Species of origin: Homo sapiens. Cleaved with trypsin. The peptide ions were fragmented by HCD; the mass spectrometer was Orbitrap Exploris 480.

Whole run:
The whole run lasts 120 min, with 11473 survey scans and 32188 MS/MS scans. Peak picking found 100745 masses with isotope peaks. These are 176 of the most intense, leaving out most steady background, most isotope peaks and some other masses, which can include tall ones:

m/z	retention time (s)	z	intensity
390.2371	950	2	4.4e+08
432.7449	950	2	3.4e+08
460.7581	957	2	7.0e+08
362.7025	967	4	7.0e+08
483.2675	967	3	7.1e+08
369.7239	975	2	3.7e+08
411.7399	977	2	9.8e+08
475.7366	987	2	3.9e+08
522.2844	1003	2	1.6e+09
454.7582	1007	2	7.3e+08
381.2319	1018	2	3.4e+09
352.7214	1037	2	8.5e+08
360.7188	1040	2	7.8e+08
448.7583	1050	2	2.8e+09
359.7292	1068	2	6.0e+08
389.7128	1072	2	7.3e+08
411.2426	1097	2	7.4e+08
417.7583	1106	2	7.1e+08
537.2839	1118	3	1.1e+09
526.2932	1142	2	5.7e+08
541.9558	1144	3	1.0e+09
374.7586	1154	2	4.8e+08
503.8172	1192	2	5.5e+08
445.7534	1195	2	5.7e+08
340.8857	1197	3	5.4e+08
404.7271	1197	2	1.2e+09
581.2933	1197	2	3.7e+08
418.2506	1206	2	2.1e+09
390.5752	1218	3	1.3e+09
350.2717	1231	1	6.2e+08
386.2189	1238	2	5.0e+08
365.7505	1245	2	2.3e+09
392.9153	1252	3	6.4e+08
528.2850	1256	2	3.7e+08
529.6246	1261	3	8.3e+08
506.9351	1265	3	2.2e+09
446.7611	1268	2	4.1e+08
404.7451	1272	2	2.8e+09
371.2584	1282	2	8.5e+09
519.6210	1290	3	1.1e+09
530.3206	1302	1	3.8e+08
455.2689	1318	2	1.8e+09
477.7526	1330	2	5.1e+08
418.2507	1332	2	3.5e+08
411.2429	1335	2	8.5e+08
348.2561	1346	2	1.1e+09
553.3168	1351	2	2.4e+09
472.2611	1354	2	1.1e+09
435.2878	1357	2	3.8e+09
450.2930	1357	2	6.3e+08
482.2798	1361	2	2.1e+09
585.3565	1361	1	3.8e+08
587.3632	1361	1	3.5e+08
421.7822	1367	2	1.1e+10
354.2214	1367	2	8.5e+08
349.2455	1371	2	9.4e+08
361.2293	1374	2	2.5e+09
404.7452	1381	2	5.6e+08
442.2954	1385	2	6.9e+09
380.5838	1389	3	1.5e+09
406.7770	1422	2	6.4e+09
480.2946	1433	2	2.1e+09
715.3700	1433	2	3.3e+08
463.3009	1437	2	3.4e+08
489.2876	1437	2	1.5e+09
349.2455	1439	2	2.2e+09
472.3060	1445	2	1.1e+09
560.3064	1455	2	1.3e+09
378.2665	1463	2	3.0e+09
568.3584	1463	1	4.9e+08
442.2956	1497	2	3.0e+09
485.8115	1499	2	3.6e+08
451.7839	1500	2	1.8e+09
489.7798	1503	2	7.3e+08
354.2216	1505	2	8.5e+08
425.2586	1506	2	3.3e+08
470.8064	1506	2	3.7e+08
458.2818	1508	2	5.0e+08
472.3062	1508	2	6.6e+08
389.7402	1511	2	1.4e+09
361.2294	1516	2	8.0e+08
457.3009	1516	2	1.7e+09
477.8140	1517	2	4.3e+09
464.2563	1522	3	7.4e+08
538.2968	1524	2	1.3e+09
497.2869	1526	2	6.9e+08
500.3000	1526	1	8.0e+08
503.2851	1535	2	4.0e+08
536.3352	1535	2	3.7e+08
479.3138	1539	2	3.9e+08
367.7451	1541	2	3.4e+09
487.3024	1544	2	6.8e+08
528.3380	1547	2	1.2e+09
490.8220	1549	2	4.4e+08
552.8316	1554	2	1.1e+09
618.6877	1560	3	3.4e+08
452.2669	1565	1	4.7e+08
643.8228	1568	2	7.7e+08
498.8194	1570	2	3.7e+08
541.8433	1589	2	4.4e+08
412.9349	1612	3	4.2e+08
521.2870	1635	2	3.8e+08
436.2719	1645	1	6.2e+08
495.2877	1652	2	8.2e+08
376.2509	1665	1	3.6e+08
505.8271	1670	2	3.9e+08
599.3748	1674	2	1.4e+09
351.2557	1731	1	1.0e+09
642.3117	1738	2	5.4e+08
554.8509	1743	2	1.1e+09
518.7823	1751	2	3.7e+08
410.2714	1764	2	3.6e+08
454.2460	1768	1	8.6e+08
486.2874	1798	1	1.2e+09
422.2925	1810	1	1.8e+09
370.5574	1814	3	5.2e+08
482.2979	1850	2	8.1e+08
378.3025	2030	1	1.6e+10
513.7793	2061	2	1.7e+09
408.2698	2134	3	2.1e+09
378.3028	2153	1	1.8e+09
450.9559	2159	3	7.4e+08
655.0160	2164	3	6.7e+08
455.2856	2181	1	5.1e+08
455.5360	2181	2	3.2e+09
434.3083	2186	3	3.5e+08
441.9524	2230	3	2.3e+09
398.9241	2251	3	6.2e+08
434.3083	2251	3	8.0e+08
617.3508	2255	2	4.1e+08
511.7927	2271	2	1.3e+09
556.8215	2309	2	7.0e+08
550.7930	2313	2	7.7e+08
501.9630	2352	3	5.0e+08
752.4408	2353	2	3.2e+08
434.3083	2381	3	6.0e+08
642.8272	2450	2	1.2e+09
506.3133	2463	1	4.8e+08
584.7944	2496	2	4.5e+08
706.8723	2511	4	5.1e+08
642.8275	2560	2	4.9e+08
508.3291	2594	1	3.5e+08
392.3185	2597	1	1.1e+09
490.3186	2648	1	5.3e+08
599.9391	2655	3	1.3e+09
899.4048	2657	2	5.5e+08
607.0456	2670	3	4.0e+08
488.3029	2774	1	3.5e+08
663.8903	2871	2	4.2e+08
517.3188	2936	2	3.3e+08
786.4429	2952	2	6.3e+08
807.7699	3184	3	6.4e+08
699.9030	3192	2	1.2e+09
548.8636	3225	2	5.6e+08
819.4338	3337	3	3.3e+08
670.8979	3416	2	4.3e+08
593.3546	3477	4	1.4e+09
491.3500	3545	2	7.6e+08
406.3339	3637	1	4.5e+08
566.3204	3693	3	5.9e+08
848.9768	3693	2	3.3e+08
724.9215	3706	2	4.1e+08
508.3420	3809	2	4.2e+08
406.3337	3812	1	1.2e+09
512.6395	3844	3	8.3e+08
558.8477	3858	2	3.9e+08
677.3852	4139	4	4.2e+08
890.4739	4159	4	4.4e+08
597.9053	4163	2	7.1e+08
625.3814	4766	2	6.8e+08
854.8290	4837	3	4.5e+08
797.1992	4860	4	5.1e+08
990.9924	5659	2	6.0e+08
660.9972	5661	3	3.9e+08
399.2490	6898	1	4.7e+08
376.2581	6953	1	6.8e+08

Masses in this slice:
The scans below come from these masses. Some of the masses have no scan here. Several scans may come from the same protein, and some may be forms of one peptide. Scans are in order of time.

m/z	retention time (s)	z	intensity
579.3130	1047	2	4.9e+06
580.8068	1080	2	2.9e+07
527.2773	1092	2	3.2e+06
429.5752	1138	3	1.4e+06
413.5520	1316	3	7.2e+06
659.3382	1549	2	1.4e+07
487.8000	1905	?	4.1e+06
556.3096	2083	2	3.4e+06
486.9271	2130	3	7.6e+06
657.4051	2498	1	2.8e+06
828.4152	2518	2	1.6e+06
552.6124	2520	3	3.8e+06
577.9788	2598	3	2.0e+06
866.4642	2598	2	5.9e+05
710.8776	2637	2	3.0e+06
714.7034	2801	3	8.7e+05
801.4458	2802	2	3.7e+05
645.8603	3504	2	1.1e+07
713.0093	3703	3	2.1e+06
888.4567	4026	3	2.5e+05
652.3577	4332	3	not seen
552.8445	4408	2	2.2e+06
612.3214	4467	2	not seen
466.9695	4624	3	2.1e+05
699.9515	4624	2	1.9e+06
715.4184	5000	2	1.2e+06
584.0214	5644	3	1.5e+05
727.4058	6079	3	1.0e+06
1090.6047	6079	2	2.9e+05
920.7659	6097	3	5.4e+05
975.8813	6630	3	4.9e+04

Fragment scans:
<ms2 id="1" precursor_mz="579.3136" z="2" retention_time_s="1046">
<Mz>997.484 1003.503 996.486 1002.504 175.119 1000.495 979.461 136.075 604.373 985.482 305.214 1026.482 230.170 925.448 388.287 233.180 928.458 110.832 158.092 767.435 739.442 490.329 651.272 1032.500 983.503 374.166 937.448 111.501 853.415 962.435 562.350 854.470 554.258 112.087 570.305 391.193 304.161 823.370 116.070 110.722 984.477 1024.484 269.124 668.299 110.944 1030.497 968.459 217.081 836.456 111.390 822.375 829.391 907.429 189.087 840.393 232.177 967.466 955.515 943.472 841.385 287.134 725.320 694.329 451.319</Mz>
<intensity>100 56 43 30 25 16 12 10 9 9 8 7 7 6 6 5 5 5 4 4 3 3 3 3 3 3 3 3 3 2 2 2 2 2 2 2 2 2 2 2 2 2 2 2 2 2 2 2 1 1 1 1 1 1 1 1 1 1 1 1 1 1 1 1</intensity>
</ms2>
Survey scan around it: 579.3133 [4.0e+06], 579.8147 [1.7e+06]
Peak annotations: 175.119 [y1] | 136.075 [Imm-Y] | 604.373 [b3] | 305.214 [tag ion] | 158.092 [y1-NH3] | 767.435 [b4] | 739.442 [a4] | 490.329 [b2] | 651.272 [y5-NH3] | 983.503 [b6] | 374.166 [y3-NH3] | 854.470 [b5] | 554.258 [y4] | 112.087 [Imm-R-NH3] | 570.305 [p-H2O^2+] | 391.193 [y3] | 304.161 [y2] | 668.299 [y5] | 836.456 [b5-H2O] | 955.515 [a6] | 287.134 [y2-NH3] | 725.320 [y6]
Peptide candidates:
1. K[TMTpro]GNYSER | 0.70
2. [TMTpro]-KGNYSER | 0.20
The peaks do not settle the modification site.

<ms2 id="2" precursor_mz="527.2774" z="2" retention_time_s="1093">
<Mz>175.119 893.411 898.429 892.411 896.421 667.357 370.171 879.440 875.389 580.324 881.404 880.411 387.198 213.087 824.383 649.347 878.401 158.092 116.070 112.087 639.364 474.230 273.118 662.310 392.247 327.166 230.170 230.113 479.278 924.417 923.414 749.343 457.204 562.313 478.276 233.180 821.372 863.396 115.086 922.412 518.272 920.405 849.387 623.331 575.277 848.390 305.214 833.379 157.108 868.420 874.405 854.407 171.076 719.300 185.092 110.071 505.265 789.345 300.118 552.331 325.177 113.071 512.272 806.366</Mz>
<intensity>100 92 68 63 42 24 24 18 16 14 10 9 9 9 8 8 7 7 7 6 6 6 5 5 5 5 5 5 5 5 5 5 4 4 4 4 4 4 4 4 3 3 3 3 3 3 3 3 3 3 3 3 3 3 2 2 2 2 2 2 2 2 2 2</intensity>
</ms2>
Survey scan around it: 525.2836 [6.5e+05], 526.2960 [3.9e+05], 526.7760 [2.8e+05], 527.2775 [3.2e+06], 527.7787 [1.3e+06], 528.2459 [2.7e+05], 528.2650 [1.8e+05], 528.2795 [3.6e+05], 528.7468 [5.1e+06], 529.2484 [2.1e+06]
Peak annotations: 175.119 [y1] | 667.357 [b4] | 370.171 [y3-NH3] | 879.440 [b6] | 580.324 [b3] | 387.198 [y3] | 649.347 [b4-H2O] | 158.092 [y1-NH3] | 112.087 [Imm-R-NH3] | 639.364 [a4] | 474.230 [y4] | 273.118 [y2-NH3] | 662.310 [y6] | 392.247 [b1] | 479.278 [b2] | 457.204 [y4-NH3] | 562.313 [b3-H2O] | 518.272 [p-H2O^2+] | 575.277 [y5] | 305.214 [tag ion] | 157.108 [y1-H2O] | 300.118 [internal SPD] | 552.331 [a3]
Peptide candidates:
1. [TMTpro]-SSTSPDR | 0.98

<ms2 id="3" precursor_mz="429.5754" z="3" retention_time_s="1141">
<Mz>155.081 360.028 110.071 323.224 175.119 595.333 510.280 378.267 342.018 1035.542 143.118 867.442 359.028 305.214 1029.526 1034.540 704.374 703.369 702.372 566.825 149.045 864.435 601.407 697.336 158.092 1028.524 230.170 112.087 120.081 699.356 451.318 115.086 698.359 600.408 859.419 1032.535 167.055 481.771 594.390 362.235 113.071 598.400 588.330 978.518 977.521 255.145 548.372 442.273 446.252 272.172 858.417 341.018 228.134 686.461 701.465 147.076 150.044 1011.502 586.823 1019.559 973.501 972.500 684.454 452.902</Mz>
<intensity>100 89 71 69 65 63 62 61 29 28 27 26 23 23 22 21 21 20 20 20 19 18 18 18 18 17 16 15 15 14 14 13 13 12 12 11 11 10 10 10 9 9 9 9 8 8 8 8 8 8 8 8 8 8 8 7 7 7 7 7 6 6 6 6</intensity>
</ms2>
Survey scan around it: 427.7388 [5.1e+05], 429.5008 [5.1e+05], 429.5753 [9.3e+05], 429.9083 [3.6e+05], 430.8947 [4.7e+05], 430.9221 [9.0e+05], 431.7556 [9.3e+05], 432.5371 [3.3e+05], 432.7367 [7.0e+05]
Peak annotations: no assignments
Peptide candidates: not identified

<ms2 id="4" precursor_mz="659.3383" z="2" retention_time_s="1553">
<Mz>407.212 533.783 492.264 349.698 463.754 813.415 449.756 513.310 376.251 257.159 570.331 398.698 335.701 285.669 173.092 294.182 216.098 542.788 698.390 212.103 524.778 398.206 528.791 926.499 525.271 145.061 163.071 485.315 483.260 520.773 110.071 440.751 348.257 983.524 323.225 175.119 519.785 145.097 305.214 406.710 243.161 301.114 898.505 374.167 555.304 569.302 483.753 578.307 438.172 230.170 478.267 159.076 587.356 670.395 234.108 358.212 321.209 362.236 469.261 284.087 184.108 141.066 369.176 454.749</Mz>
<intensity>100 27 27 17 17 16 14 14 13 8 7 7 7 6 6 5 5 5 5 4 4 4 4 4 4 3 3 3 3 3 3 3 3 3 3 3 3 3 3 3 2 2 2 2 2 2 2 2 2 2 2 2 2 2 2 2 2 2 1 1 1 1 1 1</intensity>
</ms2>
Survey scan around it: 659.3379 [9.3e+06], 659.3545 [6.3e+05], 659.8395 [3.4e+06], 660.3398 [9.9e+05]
Peak annotations: 407.212 [b5^2+] | 533.783 [b8-H2O^2+] | 492.264 [b7^2+] | 463.754 [b6^2+] | 813.415 [b5] | 513.310 [b2] | 376.251 [b1] | 570.331 [b3] | 398.698 [b5-NH3^2+] | 173.092 [internal TA] | 216.098 [y3-H2O] | 542.788 [b8^2+] | 698.390 [b4] | 398.206 [b5-H2O^2+] | 926.499 [b6] | 145.061 [y2-H2O] | 163.071 [y2] | 485.315 [a2] | 483.260 [b7-H2O^2+] | 110.071 [Imm-H] | 348.257 [a1] | 983.524 [b7] | 145.097 [internal TA-CO] | 305.214 [tag ion] | 301.114 [internal GQD] | 898.505 [a6] | 374.167 [y5-H2O] | 569.302 [b9-H2O^2+] | 483.753 [b7-NH3^2+] | 578.307 [b9^2+] | 438.172 [internal HGQD] | 159.076 [internal GT] | 670.395 [a4] | 234.108 [y3] | 141.066 [internal GT-H2O] | 454.749 [b6-H2O^2+]
Peptide candidates:
1. [TMTpro]-AHGQDLGTAGS | 0.99

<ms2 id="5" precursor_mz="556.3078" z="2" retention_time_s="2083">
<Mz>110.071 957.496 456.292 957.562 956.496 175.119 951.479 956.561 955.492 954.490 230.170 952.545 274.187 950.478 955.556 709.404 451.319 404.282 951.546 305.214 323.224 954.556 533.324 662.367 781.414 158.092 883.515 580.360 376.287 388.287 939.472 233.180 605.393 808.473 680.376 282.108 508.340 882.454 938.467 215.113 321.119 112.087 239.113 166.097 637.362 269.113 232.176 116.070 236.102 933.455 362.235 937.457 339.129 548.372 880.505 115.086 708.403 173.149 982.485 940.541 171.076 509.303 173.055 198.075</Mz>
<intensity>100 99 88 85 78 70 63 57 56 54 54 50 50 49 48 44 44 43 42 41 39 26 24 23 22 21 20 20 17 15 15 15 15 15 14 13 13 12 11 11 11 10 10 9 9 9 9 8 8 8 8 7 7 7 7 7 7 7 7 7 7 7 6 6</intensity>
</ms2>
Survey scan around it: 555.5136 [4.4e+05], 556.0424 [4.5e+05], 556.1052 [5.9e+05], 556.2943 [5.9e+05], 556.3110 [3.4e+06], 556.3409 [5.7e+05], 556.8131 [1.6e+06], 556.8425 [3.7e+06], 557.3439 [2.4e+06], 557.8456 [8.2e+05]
Peak annotations: 175.119 [y1] | 305.214 [tag ion] | 781.414 [b5] | 158.092 [y1-NH3] | 215.113 [y2-NH3] | 112.087 [Imm-R-NH3] | 637.362 [b3] | 362.235 [b1] | 509.303 [b2]
Peptide candidates:
1. [TMTpro]-GFQSGVGR | 0.90

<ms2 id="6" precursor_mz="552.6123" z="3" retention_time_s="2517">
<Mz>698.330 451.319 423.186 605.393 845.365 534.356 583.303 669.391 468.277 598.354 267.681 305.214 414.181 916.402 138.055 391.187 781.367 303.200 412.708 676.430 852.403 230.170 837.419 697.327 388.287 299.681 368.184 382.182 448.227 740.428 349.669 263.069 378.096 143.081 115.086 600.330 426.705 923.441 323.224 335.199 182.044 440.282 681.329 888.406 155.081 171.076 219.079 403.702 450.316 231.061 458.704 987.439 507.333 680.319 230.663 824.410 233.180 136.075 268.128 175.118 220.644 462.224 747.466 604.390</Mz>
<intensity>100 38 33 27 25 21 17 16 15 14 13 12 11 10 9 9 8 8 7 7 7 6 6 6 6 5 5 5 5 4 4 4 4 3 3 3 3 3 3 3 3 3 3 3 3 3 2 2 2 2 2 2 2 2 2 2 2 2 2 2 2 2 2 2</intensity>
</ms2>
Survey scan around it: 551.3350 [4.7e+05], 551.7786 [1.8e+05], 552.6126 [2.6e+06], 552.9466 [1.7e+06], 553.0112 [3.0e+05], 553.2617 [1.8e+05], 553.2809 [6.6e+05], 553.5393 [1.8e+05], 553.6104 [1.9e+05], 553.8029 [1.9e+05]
Peak annotations: 698.330 [b3] | 451.319 [y1] | 605.393 [y3-CH4SO] | 845.365 [b4] | 534.356 [y2-CH4SO] | 583.303 [b2] | 669.391 [y3] | 468.277 [b1] | 598.354 [y2] | 267.681 [y2-CH4SO^2+] | 305.214 [tag ion] | 916.402 [b5] | 781.367 [b4-CH4SO] | 303.200 [y3-CH4SO^2+] | 676.430 [y4-CH4SO] | 852.403 [b5-CH4SO] | 299.681 [y2^2+] | 740.428 [y4] | 263.069 [internal DM[Oxidation]] | 378.096 [internal DDM[Oxidation]] | 143.081 [internal AA] | 115.086 [internal AA-CO] | 923.441 [b6-CH4SO] | 335.199 [y3^2+] | 440.282 [a1] | 888.406 [a5] | 219.079 [internal M[Oxidation]A] | 231.061 [internal DD] | 987.439 [b6] | 680.319 [b3-H2O] | 136.075 [Imm-Y] | 747.466 [y5-CH4SO]
Peptide candidates:
1. [TMTpro]-YDDM[Oxidation]AAAM[Oxidation]K[TMTpro] | 0.99

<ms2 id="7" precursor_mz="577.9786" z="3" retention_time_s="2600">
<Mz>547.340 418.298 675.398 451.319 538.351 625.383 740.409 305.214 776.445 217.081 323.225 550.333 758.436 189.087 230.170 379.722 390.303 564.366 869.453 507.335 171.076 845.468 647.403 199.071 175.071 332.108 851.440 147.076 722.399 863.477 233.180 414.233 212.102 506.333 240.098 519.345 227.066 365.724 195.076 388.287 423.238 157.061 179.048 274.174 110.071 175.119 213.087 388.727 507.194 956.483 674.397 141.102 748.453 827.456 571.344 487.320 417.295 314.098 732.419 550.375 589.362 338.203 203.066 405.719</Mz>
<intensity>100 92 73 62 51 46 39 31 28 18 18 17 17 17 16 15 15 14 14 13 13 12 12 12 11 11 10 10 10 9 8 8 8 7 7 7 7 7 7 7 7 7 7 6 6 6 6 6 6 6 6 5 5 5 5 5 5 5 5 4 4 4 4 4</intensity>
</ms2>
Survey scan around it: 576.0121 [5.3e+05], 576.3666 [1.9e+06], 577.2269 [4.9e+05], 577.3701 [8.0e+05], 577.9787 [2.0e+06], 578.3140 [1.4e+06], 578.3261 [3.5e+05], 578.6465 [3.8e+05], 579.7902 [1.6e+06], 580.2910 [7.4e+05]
Peak annotations: 547.340 [b2] | 418.298 [b1] | 675.398 [b3] | 451.319 [y1] | 538.351 [y2] | 625.383 [y3] | 740.409 [y4] | 305.214 [tag ion] | 776.445 [b4] | 217.081 [internal SE] | 758.436 [b4-H2O] | 189.087 [internal TS] | 390.303 [a1] | 869.453 [y5] | 171.076 [internal TS-H2O] | 845.468 [b5-H2O] | 647.403 [a3] | 199.071 [internal SE-H2O] | 175.071 [internal SS] | 332.108 [internal SED] | 851.440 [y5-H2O] | 147.076 [internal SS-CO] | 722.399 [y4-H2O] | 863.477 [b5] | 519.345 [a2] | 157.061 [internal SS-H2O] | 956.483 [y6] | 748.453 [a4] | 314.098 [internal SED-H2O] | 203.066 [internal DS]
Peptide candidates:
1. [TMTpro]-LEQTSEDSSK[TMTpro] | 0.99

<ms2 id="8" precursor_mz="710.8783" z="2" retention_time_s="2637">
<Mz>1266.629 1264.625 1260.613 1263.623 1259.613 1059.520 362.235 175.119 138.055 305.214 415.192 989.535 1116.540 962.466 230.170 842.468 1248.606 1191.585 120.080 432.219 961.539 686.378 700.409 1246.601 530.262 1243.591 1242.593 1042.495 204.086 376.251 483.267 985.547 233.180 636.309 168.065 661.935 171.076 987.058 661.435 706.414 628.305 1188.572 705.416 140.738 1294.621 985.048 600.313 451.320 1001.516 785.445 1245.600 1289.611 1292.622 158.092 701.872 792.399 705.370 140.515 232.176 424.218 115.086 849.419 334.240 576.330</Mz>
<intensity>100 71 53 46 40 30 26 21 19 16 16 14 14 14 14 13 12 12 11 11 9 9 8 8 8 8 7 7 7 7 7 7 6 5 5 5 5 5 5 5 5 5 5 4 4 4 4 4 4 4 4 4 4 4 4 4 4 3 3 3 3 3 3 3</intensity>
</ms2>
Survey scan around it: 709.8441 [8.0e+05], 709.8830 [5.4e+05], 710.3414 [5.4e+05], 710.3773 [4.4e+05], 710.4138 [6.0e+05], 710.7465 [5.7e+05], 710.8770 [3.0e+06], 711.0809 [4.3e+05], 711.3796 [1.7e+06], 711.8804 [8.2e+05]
Peak annotations: 1059.520 [y11] | 362.235 [b1] | 175.119 [y1] | 305.214 [tag ion] | 415.192 [y4-NH3] | 989.535 [b8] | 962.466 [y10] | 842.468 [b7] | 120.080 [Imm-F] | 432.219 [y4] | 961.539 [a8] | 686.378 [b5] | 530.262 [y11^2+] | 1042.495 [y11-NH3] | 636.309 [y6] | 785.445 [b6] | 158.092 [y1-NH3] | 701.872 [p-H2O^2+] | 792.399 [y8] | 424.218 [internal PP[Oxidation]GGV] | 849.419 [y9] | 334.240 [a1]
Peptide candidates:
1. [TMTpro]-GPP[Oxidation]GGVGFP[Oxidation]GSR | 0.75
2. none of these | 0.25

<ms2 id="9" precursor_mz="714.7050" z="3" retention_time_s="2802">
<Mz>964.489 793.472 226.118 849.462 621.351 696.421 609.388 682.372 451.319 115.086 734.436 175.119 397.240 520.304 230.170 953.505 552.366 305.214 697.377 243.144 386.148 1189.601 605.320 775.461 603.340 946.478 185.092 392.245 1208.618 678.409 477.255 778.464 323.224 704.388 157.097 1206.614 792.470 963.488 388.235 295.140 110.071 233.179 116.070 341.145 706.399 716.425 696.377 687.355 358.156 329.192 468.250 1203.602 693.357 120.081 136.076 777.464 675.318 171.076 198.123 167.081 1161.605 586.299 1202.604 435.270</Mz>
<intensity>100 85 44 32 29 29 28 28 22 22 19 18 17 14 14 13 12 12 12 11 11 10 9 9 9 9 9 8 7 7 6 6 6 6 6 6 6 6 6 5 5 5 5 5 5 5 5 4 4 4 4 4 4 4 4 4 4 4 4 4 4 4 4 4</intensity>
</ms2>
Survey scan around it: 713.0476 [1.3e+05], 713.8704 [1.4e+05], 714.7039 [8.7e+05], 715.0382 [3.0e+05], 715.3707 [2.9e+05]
Peak annotations: 964.489 [b6] | 793.472 [y5] | 226.118 [internal PQ] | 849.462 [b5] | 621.351 [b3] | 696.421 [y4] | 609.388 [y3] | 451.319 [y1] | 734.436 [b4] | 397.240 [y5^2+] | 520.304 [b2] | 953.505 [y6] | 552.366 [y2] | 305.214 [tag ion] | 386.148 [internal PQC[Carbamidomethyl]] | 1189.601 [b8] | 775.461 [y5-H2O] | 603.340 [b3-H2O] | 946.478 [b6-H2O] | 185.092 [internal PS] | 392.245 [b1] | 678.409 [y4-H2O] | 477.255 [y6^2+] | 157.097 [internal PS-CO] | 388.235 [y5-H2O^2+] | 341.145 [internal DPQ] | 716.425 [b4-H2O] | 468.250 [y6-H2O^2+] | 198.123 [internal PQ-CO] | 167.081 [internal PS-H2O] | 1161.605 [a8]
Peptide candidates:
1. [TMTpro]-SQTIDDPQC[Carbamidomethyl]PSGTK[TMTpro] | 0.99

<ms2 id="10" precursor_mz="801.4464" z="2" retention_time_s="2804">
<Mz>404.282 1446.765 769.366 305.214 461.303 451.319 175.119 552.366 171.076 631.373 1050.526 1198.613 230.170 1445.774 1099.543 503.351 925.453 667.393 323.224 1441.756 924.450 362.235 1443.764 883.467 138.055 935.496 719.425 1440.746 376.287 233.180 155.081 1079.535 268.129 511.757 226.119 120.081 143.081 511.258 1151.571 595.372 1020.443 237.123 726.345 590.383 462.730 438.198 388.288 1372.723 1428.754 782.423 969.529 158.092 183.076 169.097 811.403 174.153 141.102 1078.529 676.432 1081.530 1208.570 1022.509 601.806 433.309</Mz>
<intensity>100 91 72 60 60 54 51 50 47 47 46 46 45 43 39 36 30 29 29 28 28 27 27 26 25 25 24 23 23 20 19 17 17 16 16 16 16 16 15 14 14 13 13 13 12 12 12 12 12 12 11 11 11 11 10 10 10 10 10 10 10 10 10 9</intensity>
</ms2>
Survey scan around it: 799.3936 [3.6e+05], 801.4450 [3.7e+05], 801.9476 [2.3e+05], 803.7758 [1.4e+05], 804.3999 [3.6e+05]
Peak annotations: 404.282 [b1] | 305.214 [tag ion] | 451.319 [y1] | 552.366 [y2] | 1050.526 [b7] | 1198.613 [y8] | 1099.543 [y7] | 503.351 [b2] | 667.393 [y3] | 883.467 [y5] | 935.496 [b6] | 719.425 [b4] | 376.287 [a1] | 1151.571 [b8] | 590.383 [b3] | 782.423 [y4] | 1081.530 [y7-H2O] | 433.309 [y1-H2O]
Peptide candidates:
1. [TMTpro]-VVSETN[Deamidated]DTK[TMTpro] | 0.99

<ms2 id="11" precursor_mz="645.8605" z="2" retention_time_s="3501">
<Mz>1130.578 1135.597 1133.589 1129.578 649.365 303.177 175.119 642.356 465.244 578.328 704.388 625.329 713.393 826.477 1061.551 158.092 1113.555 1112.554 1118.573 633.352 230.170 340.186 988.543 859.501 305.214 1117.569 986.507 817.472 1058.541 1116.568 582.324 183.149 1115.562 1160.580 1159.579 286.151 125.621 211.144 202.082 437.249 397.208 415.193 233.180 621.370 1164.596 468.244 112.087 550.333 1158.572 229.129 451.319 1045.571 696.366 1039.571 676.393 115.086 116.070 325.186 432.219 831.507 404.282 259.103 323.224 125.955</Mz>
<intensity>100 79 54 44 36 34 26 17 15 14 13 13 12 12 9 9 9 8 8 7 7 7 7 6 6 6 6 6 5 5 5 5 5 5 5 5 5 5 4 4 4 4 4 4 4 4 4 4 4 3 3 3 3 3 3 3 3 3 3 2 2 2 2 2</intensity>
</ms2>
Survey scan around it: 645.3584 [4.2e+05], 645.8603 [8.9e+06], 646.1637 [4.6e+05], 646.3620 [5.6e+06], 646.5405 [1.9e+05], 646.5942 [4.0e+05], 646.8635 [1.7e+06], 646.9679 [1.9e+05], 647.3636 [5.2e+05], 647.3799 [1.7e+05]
Peak annotations: 649.365 [b3] | 303.177 [y3] | 175.119 [y1] | 642.356 [y6] | 465.244 [b1] | 578.328 [b2] | 625.329 [y6-NH3] | 713.393 [y7] | 826.477 [y8] | 158.092 [y1-NH3] | 340.186 [internal PLE] | 988.543 [b6] | 859.501 [b5] | 305.214 [tag ion] | 286.151 [y3-NH3] | 437.249 [a1] | 397.208 [internal PLEG] | 415.193 [y4-NH3] | 621.370 [a3] | 468.244 [internal PLEGA] | 112.087 [Imm-R-NH3] | 550.333 [a2] | 229.129 [y2-NH3] | 1045.571 [b7] | 696.366 [y7-NH3] | 432.219 [y4] | 831.507 [a5]
Peptide candidates:
1. [TMTpro]-C[Carbamidomethyl]LAPLEGAR | 0.99

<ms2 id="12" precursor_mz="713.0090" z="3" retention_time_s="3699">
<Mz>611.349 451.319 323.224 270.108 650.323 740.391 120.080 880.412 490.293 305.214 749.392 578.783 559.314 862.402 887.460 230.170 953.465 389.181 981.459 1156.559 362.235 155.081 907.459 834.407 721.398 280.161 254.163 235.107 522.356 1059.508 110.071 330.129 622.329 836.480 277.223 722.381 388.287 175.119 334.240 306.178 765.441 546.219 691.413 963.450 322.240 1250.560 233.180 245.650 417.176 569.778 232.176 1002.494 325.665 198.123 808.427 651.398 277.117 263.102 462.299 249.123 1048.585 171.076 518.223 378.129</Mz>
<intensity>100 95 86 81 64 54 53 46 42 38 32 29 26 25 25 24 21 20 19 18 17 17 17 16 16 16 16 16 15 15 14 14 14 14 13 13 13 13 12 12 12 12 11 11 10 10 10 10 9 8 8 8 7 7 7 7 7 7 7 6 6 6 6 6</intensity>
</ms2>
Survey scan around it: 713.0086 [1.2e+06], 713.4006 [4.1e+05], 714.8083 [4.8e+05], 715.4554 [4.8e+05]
Peak annotations: no assignments
Peptide candidates: no reliable match

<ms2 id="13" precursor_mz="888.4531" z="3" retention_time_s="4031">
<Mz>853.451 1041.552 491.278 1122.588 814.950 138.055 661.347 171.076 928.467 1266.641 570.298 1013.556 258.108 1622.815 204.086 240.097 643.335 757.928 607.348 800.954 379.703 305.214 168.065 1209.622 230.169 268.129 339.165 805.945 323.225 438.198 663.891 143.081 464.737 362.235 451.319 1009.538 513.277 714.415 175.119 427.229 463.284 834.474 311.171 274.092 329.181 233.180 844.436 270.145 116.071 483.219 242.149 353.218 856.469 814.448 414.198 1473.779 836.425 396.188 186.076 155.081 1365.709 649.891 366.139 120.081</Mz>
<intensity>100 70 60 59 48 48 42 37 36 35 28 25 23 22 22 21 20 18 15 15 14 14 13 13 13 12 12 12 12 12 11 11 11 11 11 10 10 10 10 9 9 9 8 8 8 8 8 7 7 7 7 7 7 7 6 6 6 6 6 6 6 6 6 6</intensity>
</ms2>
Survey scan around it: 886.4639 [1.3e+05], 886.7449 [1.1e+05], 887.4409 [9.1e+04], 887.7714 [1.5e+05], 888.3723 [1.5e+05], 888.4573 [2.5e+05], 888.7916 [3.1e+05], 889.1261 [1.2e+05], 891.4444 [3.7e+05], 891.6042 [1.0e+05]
Peak annotations: 853.451 [y9] | 1041.552 [b8] | 491.278 [b2] | 1122.588 [y12] | 661.347 [b4] | 171.076 [internal P[Oxidation]G] | 928.467 [b7] | 1266.641 [y14] | 570.298 [y6] | 1013.556 [a8] | 258.108 [internal P[Oxidation]GS] | 1622.815 [y18] | 240.097 [internal P[Oxidation]GS-H2O] | 643.335 [b4-H2O] | 305.214 [tag ion] | 1209.622 [y13] | 268.129 [internal P[Oxidation]GP] | 339.165 [internal PP[Oxidation]GA] | 438.198 [internal P[Oxidation]GPP[Oxidation]G] | 143.081 [internal P[Oxidation]G-CO] | 362.235 [b1] | 1009.538 [y11] | 513.277 [y5] | 175.119 [y1] | 427.229 [y9^2+] | 463.284 [a2] | 270.145 [internal P[Oxidation]GV] | 414.198 [internal P[Oxidation]GSVG] | 836.425 [y9-NH3] | 155.081 [internal GP] | 1365.709 [y15]
Peptide candidates:
1. [TMTpro]-GEP[Oxidation]GPP[Oxidation]GLP[Oxidation]GSVGSP[Oxidation]GVP[Oxidation]GIGPP[Oxidation]GAR | 0.70
2. none of these | 0.30

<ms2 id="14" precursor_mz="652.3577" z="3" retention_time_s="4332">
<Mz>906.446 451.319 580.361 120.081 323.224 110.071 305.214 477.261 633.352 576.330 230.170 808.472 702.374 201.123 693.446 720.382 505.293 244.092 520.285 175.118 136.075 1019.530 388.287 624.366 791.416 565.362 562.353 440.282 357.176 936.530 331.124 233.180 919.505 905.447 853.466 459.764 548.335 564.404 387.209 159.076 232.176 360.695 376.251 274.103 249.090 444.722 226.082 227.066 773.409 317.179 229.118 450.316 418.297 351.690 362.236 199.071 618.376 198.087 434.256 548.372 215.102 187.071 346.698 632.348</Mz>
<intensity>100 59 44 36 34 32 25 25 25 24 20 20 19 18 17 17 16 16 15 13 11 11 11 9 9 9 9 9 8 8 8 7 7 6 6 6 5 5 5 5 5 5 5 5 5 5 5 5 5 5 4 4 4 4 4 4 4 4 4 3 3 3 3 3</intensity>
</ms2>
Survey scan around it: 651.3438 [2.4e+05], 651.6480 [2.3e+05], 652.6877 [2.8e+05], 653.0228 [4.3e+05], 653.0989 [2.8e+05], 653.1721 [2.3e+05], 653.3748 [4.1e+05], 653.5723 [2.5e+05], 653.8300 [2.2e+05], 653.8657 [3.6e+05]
Peak annotations: 906.446 [b7] | 451.319 [y1] | 580.361 [y2] | 305.214 [tag ion] | 477.261 [b2] | 633.352 [b4] | 576.330 [b3] | 808.472 [y4] | 702.374 [b5-H2O] | 201.123 [internal DI-CO] | 693.446 [y3] | 720.382 [b5] | 244.092 [internal QD] | 1019.530 [b8] | 791.416 [b6] | 562.353 [y2-H2O] | 357.176 [internal DIQ] | 936.530 [y5] | 331.124 [internal GSAD] | 919.505 [y5-NH3] | 459.764 [y5-H2O^2+] | 548.335 [a3] | 159.076 [internal SA] | 274.103 [internal SAD] | 773.409 [b6-H2O] | 229.118 [internal DI] | 362.236 [b1] | 215.102 [internal DV] | 187.071 [internal AD]
Peptide candidates:
1. [TMTpro]-GDVGSADIQDLEK[TMTpro] | 0.99

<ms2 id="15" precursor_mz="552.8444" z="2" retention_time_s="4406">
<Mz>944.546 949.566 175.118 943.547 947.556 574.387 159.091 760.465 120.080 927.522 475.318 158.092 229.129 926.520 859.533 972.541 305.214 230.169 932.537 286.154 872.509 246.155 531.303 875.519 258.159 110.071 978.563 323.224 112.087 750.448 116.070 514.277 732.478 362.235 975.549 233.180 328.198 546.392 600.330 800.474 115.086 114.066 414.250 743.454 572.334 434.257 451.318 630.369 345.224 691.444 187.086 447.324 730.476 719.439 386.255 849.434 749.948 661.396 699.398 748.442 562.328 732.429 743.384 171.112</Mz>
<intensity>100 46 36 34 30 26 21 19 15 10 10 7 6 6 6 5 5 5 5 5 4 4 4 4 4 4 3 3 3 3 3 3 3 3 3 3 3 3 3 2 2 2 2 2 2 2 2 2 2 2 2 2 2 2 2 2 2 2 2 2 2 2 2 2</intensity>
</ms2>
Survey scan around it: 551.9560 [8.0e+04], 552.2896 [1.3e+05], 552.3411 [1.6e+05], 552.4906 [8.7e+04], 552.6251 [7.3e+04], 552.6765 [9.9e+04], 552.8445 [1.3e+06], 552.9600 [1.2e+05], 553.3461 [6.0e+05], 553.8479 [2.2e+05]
Peak annotations: 175.118 [y1] | 574.387 [b3] | 475.318 [b2] | 158.092 [y1-NH3] | 229.129 [y2-NH3] | 859.533 [b5] | 305.214 [tag ion] | 246.155 [y2] | 531.303 [y4] | 112.087 [Imm-R-NH3] | 514.277 [y4-NH3] | 362.235 [b1] | 546.392 [a3] | 743.454 [y6] | 630.369 [y5] | 447.324 [a2] | 730.476 [b4]
Peptide candidates:
1. [TMTpro]-GLVREAR | 0.85
2. none of these | 0.15

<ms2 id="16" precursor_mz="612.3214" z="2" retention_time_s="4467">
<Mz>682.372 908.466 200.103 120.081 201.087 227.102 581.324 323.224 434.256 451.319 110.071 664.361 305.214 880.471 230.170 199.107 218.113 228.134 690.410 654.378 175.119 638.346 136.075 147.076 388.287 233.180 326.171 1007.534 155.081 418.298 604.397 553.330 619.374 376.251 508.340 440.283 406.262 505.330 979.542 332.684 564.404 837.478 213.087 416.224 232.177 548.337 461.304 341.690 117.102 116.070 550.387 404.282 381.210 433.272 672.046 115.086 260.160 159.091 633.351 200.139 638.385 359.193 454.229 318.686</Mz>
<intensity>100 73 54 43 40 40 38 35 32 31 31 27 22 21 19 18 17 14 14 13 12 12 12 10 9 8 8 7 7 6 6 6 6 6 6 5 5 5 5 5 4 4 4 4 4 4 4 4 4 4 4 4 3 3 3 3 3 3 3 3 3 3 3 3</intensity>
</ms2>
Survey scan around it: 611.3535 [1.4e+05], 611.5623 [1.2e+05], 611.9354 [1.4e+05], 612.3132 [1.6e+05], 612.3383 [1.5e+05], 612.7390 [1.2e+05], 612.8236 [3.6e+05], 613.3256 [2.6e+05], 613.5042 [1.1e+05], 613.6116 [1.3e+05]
Peak annotations: no assignments
Peptide candidates: unidentified

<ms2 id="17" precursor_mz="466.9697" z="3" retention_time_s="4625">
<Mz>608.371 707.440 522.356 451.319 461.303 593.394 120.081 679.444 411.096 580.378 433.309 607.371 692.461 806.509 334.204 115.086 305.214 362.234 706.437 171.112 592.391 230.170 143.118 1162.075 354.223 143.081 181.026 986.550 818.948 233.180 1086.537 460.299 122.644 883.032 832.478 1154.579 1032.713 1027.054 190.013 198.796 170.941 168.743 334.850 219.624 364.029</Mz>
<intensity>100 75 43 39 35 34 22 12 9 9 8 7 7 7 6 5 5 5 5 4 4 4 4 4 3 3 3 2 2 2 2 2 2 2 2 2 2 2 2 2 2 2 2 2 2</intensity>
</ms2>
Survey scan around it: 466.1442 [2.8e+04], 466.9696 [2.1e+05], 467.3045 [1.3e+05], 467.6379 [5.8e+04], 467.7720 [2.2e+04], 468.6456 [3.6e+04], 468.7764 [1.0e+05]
Peak annotations: 608.371 [b3] | 707.440 [b4] | 522.356 [y2] | 451.319 [y1] | 461.303 [b2] | 593.394 [y3] | 120.081 [Imm-F] | 679.444 [a4] | 580.378 [a3] | 433.309 [a2] | 692.461 [y4] | 806.509 [b5] | 115.086 [internal AA-CO] | 305.214 [tag ion] | 362.234 [b1] | 171.112 [internal VA] | 143.118 [internal VA-CO] | 143.081 [internal AA]
Peptide candidates:
1. [TMTpro]-GVFVVAAK[TMTpro] | 0.99

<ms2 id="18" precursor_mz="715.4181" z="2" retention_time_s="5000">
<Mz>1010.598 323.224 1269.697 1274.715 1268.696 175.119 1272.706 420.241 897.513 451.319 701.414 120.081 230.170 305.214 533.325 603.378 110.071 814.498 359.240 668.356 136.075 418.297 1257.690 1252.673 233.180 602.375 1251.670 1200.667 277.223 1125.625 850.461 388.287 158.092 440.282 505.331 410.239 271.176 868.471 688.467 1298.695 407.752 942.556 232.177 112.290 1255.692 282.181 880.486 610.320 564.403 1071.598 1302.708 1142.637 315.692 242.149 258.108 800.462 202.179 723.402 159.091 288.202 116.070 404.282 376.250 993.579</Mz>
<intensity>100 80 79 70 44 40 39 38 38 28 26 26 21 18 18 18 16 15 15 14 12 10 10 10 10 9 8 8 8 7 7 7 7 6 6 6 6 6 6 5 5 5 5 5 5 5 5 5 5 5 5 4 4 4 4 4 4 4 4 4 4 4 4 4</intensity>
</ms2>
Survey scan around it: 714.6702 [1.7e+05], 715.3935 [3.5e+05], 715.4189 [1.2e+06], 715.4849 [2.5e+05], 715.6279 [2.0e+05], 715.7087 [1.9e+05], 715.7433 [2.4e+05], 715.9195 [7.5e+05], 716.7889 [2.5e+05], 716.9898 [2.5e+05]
Peak annotations: 1010.598 [y9] | 175.119 [y1] | 420.241 [b1] | 897.513 [y8] | 701.414 [b4] | 305.214 [tag ion] | 533.325 [b2] | 814.498 [b5] | 359.240 [y3] | 158.092 [y1-NH3] | 505.331 [a2] | 410.239 [internal PALQ] | 271.176 [y2-NH3] | 942.556 [b6] | 282.181 [internal LPA] | 880.486 [y8-NH3] | 610.320 [internal PALQEA] | 1071.598 [b7] | 1142.637 [b8] | 800.462 [y7] | 288.202 [y2] | 993.579 [y9-NH3]
Peptide candidates:
1. [TMTpro]-DLPALQEALR | 0.99

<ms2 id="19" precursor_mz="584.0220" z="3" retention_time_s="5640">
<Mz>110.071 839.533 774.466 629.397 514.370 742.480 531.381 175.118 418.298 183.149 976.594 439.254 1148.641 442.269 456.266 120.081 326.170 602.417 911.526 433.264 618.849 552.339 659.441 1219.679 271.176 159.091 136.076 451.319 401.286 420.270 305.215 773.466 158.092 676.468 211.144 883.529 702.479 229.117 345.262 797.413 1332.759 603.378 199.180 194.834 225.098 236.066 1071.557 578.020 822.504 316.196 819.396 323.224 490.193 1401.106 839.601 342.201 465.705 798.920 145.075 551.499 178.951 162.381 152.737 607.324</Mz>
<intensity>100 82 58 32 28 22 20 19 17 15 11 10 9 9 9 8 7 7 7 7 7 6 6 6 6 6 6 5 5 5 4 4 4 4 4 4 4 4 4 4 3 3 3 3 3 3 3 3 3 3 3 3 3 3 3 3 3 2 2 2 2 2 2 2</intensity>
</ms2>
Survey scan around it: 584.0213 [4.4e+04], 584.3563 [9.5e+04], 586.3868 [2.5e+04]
Peak annotations: 110.071 [Imm-H] | 839.533 [y7] | 774.466 [b5] | 629.397 [y5] | 514.370 [y4] | 742.480 [y6] | 531.381 [b2] | 175.118 [y1] | 418.298 [b1] | 183.149 [internal PI-CO] | 976.594 [y8] | 439.254 [internal PIDL] | 1148.641 [y10] | 456.266 [b6^2+] | 326.170 [internal PID] | 602.417 [b3] | 911.526 [b6] | 618.849 [b9^2+] | 552.339 [internal PIDLL] | 659.441 [b4] | 1219.679 [y11] | 271.176 [y2-NH3] | 401.286 [y3] | 420.270 [y7^2+] | 305.215 [tag ion] | 158.092 [y1-NH3] | 211.144 [internal PI] | 883.529 [a6] | 229.117 [internal ID] | 1332.759 [y12] | 578.020 [p-H2O^3+] | 822.504 [y7-NH3] | 342.201 [internal IDL]
Peptide candidates:
1. [TMTpro]-LLAGDHPIDLLLR | 0.99

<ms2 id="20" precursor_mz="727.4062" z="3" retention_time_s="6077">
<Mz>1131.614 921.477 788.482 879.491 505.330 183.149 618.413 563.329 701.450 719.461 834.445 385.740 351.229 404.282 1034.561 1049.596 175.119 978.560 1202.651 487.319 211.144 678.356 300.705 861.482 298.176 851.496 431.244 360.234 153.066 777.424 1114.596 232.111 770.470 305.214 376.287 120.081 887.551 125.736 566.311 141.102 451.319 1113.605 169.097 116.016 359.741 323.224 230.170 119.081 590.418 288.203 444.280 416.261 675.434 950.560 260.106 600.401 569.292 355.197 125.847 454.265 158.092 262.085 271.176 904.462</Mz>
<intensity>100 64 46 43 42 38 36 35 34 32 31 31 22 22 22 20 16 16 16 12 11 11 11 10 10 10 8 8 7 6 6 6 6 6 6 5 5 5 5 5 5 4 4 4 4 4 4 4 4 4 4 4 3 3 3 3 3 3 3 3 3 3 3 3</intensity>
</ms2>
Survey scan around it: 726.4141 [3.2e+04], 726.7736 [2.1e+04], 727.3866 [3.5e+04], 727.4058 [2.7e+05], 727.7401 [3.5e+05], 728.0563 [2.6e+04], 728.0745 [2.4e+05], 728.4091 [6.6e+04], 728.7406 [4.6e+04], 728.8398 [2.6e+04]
Peak annotations: 1131.614 [y10] | 921.477 [y8] | 879.491 [b5] | 505.330 [b2] | 183.149 [internal PL-CO] | 618.413 [b3] | 563.329 [y4] | 701.450 [b4-H2O] | 719.461 [b4] | 834.445 [y7] | 404.282 [b1] | 1034.561 [y9] | 1049.596 [b7] | 175.119 [y1] | 978.560 [b6] | 1202.651 [y11] | 487.319 [b2-H2O] | 211.144 [internal PL] | 678.356 [y5] | 861.482 [b5-H2O] | 298.176 [internal PLS] | 851.496 [a5] | 777.424 [y6] | 1114.596 [y10-NH3] | 232.111 [internal C[Carbamidomethyl]V-CO] | 305.214 [tag ion] | 376.287 [a1] | 120.081 [Imm-F] | 566.311 [y10^2+] | 141.102 [internal AP-CO] | 1113.605 [y10-H2O] | 169.097 [internal AP] | 590.418 [a3] | 288.203 [y2] | 416.261 [y3] | 950.560 [a6] | 260.106 [internal C[Carbamidomethyl]V] | 600.401 [b3-H2O] | 569.292 [internal PLSGVD] | 355.197 [internal PLSG] | 454.265 [internal PLSGV] | 158.092 [y1-NH3] | 262.085 [internal TC[Carbamidomethyl]] | 271.176 [y2-NH3]
Peptide candidates:
1. [TMTpro]-VTLTC[Carbamidomethyl]VAPLSGVDFQLR | 0.99

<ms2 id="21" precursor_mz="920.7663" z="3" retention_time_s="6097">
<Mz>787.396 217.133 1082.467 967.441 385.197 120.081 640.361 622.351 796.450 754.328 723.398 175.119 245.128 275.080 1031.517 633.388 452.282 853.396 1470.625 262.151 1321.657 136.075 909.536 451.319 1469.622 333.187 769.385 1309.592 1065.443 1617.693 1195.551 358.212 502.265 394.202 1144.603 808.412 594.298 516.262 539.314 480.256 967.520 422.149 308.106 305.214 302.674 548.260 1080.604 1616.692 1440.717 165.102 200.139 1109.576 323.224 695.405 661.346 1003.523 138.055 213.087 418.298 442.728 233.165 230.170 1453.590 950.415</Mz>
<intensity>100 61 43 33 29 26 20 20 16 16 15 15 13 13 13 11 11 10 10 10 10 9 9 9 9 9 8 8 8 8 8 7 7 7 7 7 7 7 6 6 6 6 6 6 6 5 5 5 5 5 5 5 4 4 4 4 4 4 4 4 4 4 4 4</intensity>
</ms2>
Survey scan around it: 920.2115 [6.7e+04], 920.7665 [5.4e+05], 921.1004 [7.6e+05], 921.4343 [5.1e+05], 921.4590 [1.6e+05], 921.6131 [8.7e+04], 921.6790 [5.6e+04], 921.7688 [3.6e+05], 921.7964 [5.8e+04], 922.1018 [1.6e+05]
Peak annotations: 787.396 [b4] | 217.133 [internal PF-CO] | 1082.467 [y9] | 967.441 [y8] | 120.081 [Imm-F] | 640.361 [b3] | 622.351 [b3-H2O] | 754.328 [y6] | 723.398 [b4-CH4SO] | 175.119 [y1] | 245.128 [internal PF] | 275.080 [internal C[Carbamidomethyl]N] | 1031.517 [b6] | 452.282 [b1] | 853.396 [y7] | 1470.625 [y12 isotope] | 262.151 [y2] | 1469.622 [y12] | 333.187 [y3] | 769.385 [b4-H2O] | 1309.592 [y11] | 1065.443 [y9-NH3] | 1617.693 [y13 isotope] | 1195.551 [y10] | 358.212 [internal PFL] | 1144.603 [b7] | 594.298 [y5] | 539.314 [b2] | 480.256 [y4] | 967.520 [b6-CH4SO] | 422.149 [internal FC[Carbamidomethyl]N] | 308.106 [internal FC[Carbamidomethyl]] | 305.214 [tag ion] | 1080.604 [b7-CH4SO] | 1616.692 [y13] | 1003.523 [a6] | 950.415 [y8-NH3]
Peptide candidates:
1. [TMTpro]-FSTM[Oxidation]PFLFC[Carbamidomethyl]NIN[Deamidated]NVC[Carbamidomethyl]NFASR | 0.98

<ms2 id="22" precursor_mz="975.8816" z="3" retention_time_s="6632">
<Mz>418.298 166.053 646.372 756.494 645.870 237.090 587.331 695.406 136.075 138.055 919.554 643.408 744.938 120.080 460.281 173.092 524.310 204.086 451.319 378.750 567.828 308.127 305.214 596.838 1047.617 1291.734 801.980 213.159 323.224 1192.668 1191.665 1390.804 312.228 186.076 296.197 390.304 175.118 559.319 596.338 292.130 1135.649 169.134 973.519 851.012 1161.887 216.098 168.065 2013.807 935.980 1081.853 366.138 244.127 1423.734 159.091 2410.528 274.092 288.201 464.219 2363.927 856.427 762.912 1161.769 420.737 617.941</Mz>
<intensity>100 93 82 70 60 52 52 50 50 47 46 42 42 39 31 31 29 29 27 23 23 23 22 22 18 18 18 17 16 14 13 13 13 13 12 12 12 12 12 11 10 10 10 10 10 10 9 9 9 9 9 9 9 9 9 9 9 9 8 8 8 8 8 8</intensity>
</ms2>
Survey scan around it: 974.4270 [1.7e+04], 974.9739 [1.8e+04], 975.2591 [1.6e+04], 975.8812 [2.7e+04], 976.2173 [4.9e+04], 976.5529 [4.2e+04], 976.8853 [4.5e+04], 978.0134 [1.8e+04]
Peak annotations: 418.298 [b1] | 166.053 [y1] | 756.494 [b4] | 237.090 [y2] | 136.075 [Imm-Y] | 919.554 [b5] | 643.408 [b3] | 173.092 [y2-CH4SO] | 308.127 [y3] | 305.214 [tag ion] | 1047.617 [b6] | 1192.668 [b8 isotope] | 1191.665 [b8] | 312.228 [internal VVL] | 390.304 [a1] | 244.127 [y3-CH4SO]
Peptide candidates:
1. [TMTpro]-IPQLYQSGVVVLVLTVLSSM[Oxidation]GLAAM[Oxidation] | 0.90

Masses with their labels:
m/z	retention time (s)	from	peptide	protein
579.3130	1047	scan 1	K[TMTpro]GNYSER (site uncertain)	H2AC4 (or a close relative)
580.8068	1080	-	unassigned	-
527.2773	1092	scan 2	[TMTpro]-SSTSPDR	A1BG
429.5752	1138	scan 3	unassigned	-
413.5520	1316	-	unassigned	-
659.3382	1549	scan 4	[TMTpro]-AHGQDLGTAGS	COL4A1 (or a close relative)
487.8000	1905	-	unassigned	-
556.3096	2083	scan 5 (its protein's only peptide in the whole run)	[TMTpro]-GFQSGVGR	AHNAK2 (rests on one peptide)
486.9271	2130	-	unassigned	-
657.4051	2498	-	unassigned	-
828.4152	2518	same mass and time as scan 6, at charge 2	[TMTpro]-YDDM[Oxidation]AAAM[Oxidation]K[TMTpro]	YWHAB (or a close relative)
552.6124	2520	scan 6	[TMTpro]-YDDM[Oxidation]AAAM[Oxidation]K[TMTpro]	YWHAB (or a close relative)
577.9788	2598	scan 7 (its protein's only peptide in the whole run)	[TMTpro]-LEQTSEDSSK[TMTpro]	NT5E (rests on one peptide)
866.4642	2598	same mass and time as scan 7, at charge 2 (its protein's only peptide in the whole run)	[TMTpro]-LEQTSEDSSK[TMTpro]	NT5E (rests on one peptide)
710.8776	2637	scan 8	[TMTpro]-GPP[Oxidation]GGVGFP[Oxidation]GSR (uncertain)	COL4A1, if the peptide is right
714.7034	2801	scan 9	[TMTpro]-SQTIDDPQC[Carbamidomethyl]PSGTK[TMTpro]	COL4A1
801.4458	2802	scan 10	[TMTpro]-VVSETN[Deamidated]DTK[TMTpro]	KRT18 (or a close relative)
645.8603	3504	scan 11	[TMTpro]-C[Carbamidomethyl]LAPLEGAR	A1BG
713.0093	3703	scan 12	unassigned	-
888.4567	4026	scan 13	[TMTpro]-GEP[Oxidation]GPP[Oxidation]GLP[Oxidation]GSVGSP[Oxidation]GVP[Oxidation]GIGPP[Oxidation]GAR (uncertain)	COL4A1, if the peptide is right
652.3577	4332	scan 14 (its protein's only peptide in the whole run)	[TMTpro]-GDVGSADIQDLEK[TMTpro]	SRPRB (rests on one peptide)
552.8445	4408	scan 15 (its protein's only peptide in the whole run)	[TMTpro]-GLVREAR	CCDC51 (rests on one peptide)
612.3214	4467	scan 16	unassigned	-
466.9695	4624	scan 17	[TMTpro]-GVFVVAAK[TMTpro]	ACAA2
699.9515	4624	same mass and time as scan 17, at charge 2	[TMTpro]-GVFVVAAK[TMTpro]	ACAA2
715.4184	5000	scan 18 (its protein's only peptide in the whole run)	[TMTpro]-DLPALQEALR	TCIRG1 (rests on one peptide)
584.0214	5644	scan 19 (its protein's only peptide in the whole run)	[TMTpro]-LLAGDHPIDLLLR	SPARCL1 (rests on one peptide)
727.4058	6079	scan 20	[TMTpro]-VTLTC[Carbamidomethyl]VAPLSGVDFQLR	A1BG
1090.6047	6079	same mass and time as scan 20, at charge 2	[TMTpro]-VTLTC[Carbamidomethyl]VAPLSGVDFQLR	A1BG
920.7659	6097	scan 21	[TMTpro]-FSTM[Oxidation]PFLFC[Carbamidomethyl]NIN[Deamidated]NVC[Carbamidomethyl]NFASR	COL4A1
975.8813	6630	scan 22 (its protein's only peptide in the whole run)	[TMTpro]-IPQLYQSGVVVLVLTVLSSM[Oxidation]GLAAM[Oxidation]	SDHC (rests on one peptide)

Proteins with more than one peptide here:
- Scans 2, 11 and 20: 3 peptides of Alpha-1B-glycoprotein (A1BG, P04217). These scans cover residues 228-244, 255-261 and 325-333 of its 495 residues.
- Scans 4, 9 and 21: 3 peptides of Collagen alpha-1(IV) chain (COL4A1, P02462). These scans cover residues 1452-1465, 1482-1492 and 1497-1516 of its 1669 residues. 1 of the peptides could also come from a close relative. Scans 8 and 13 may belong here too.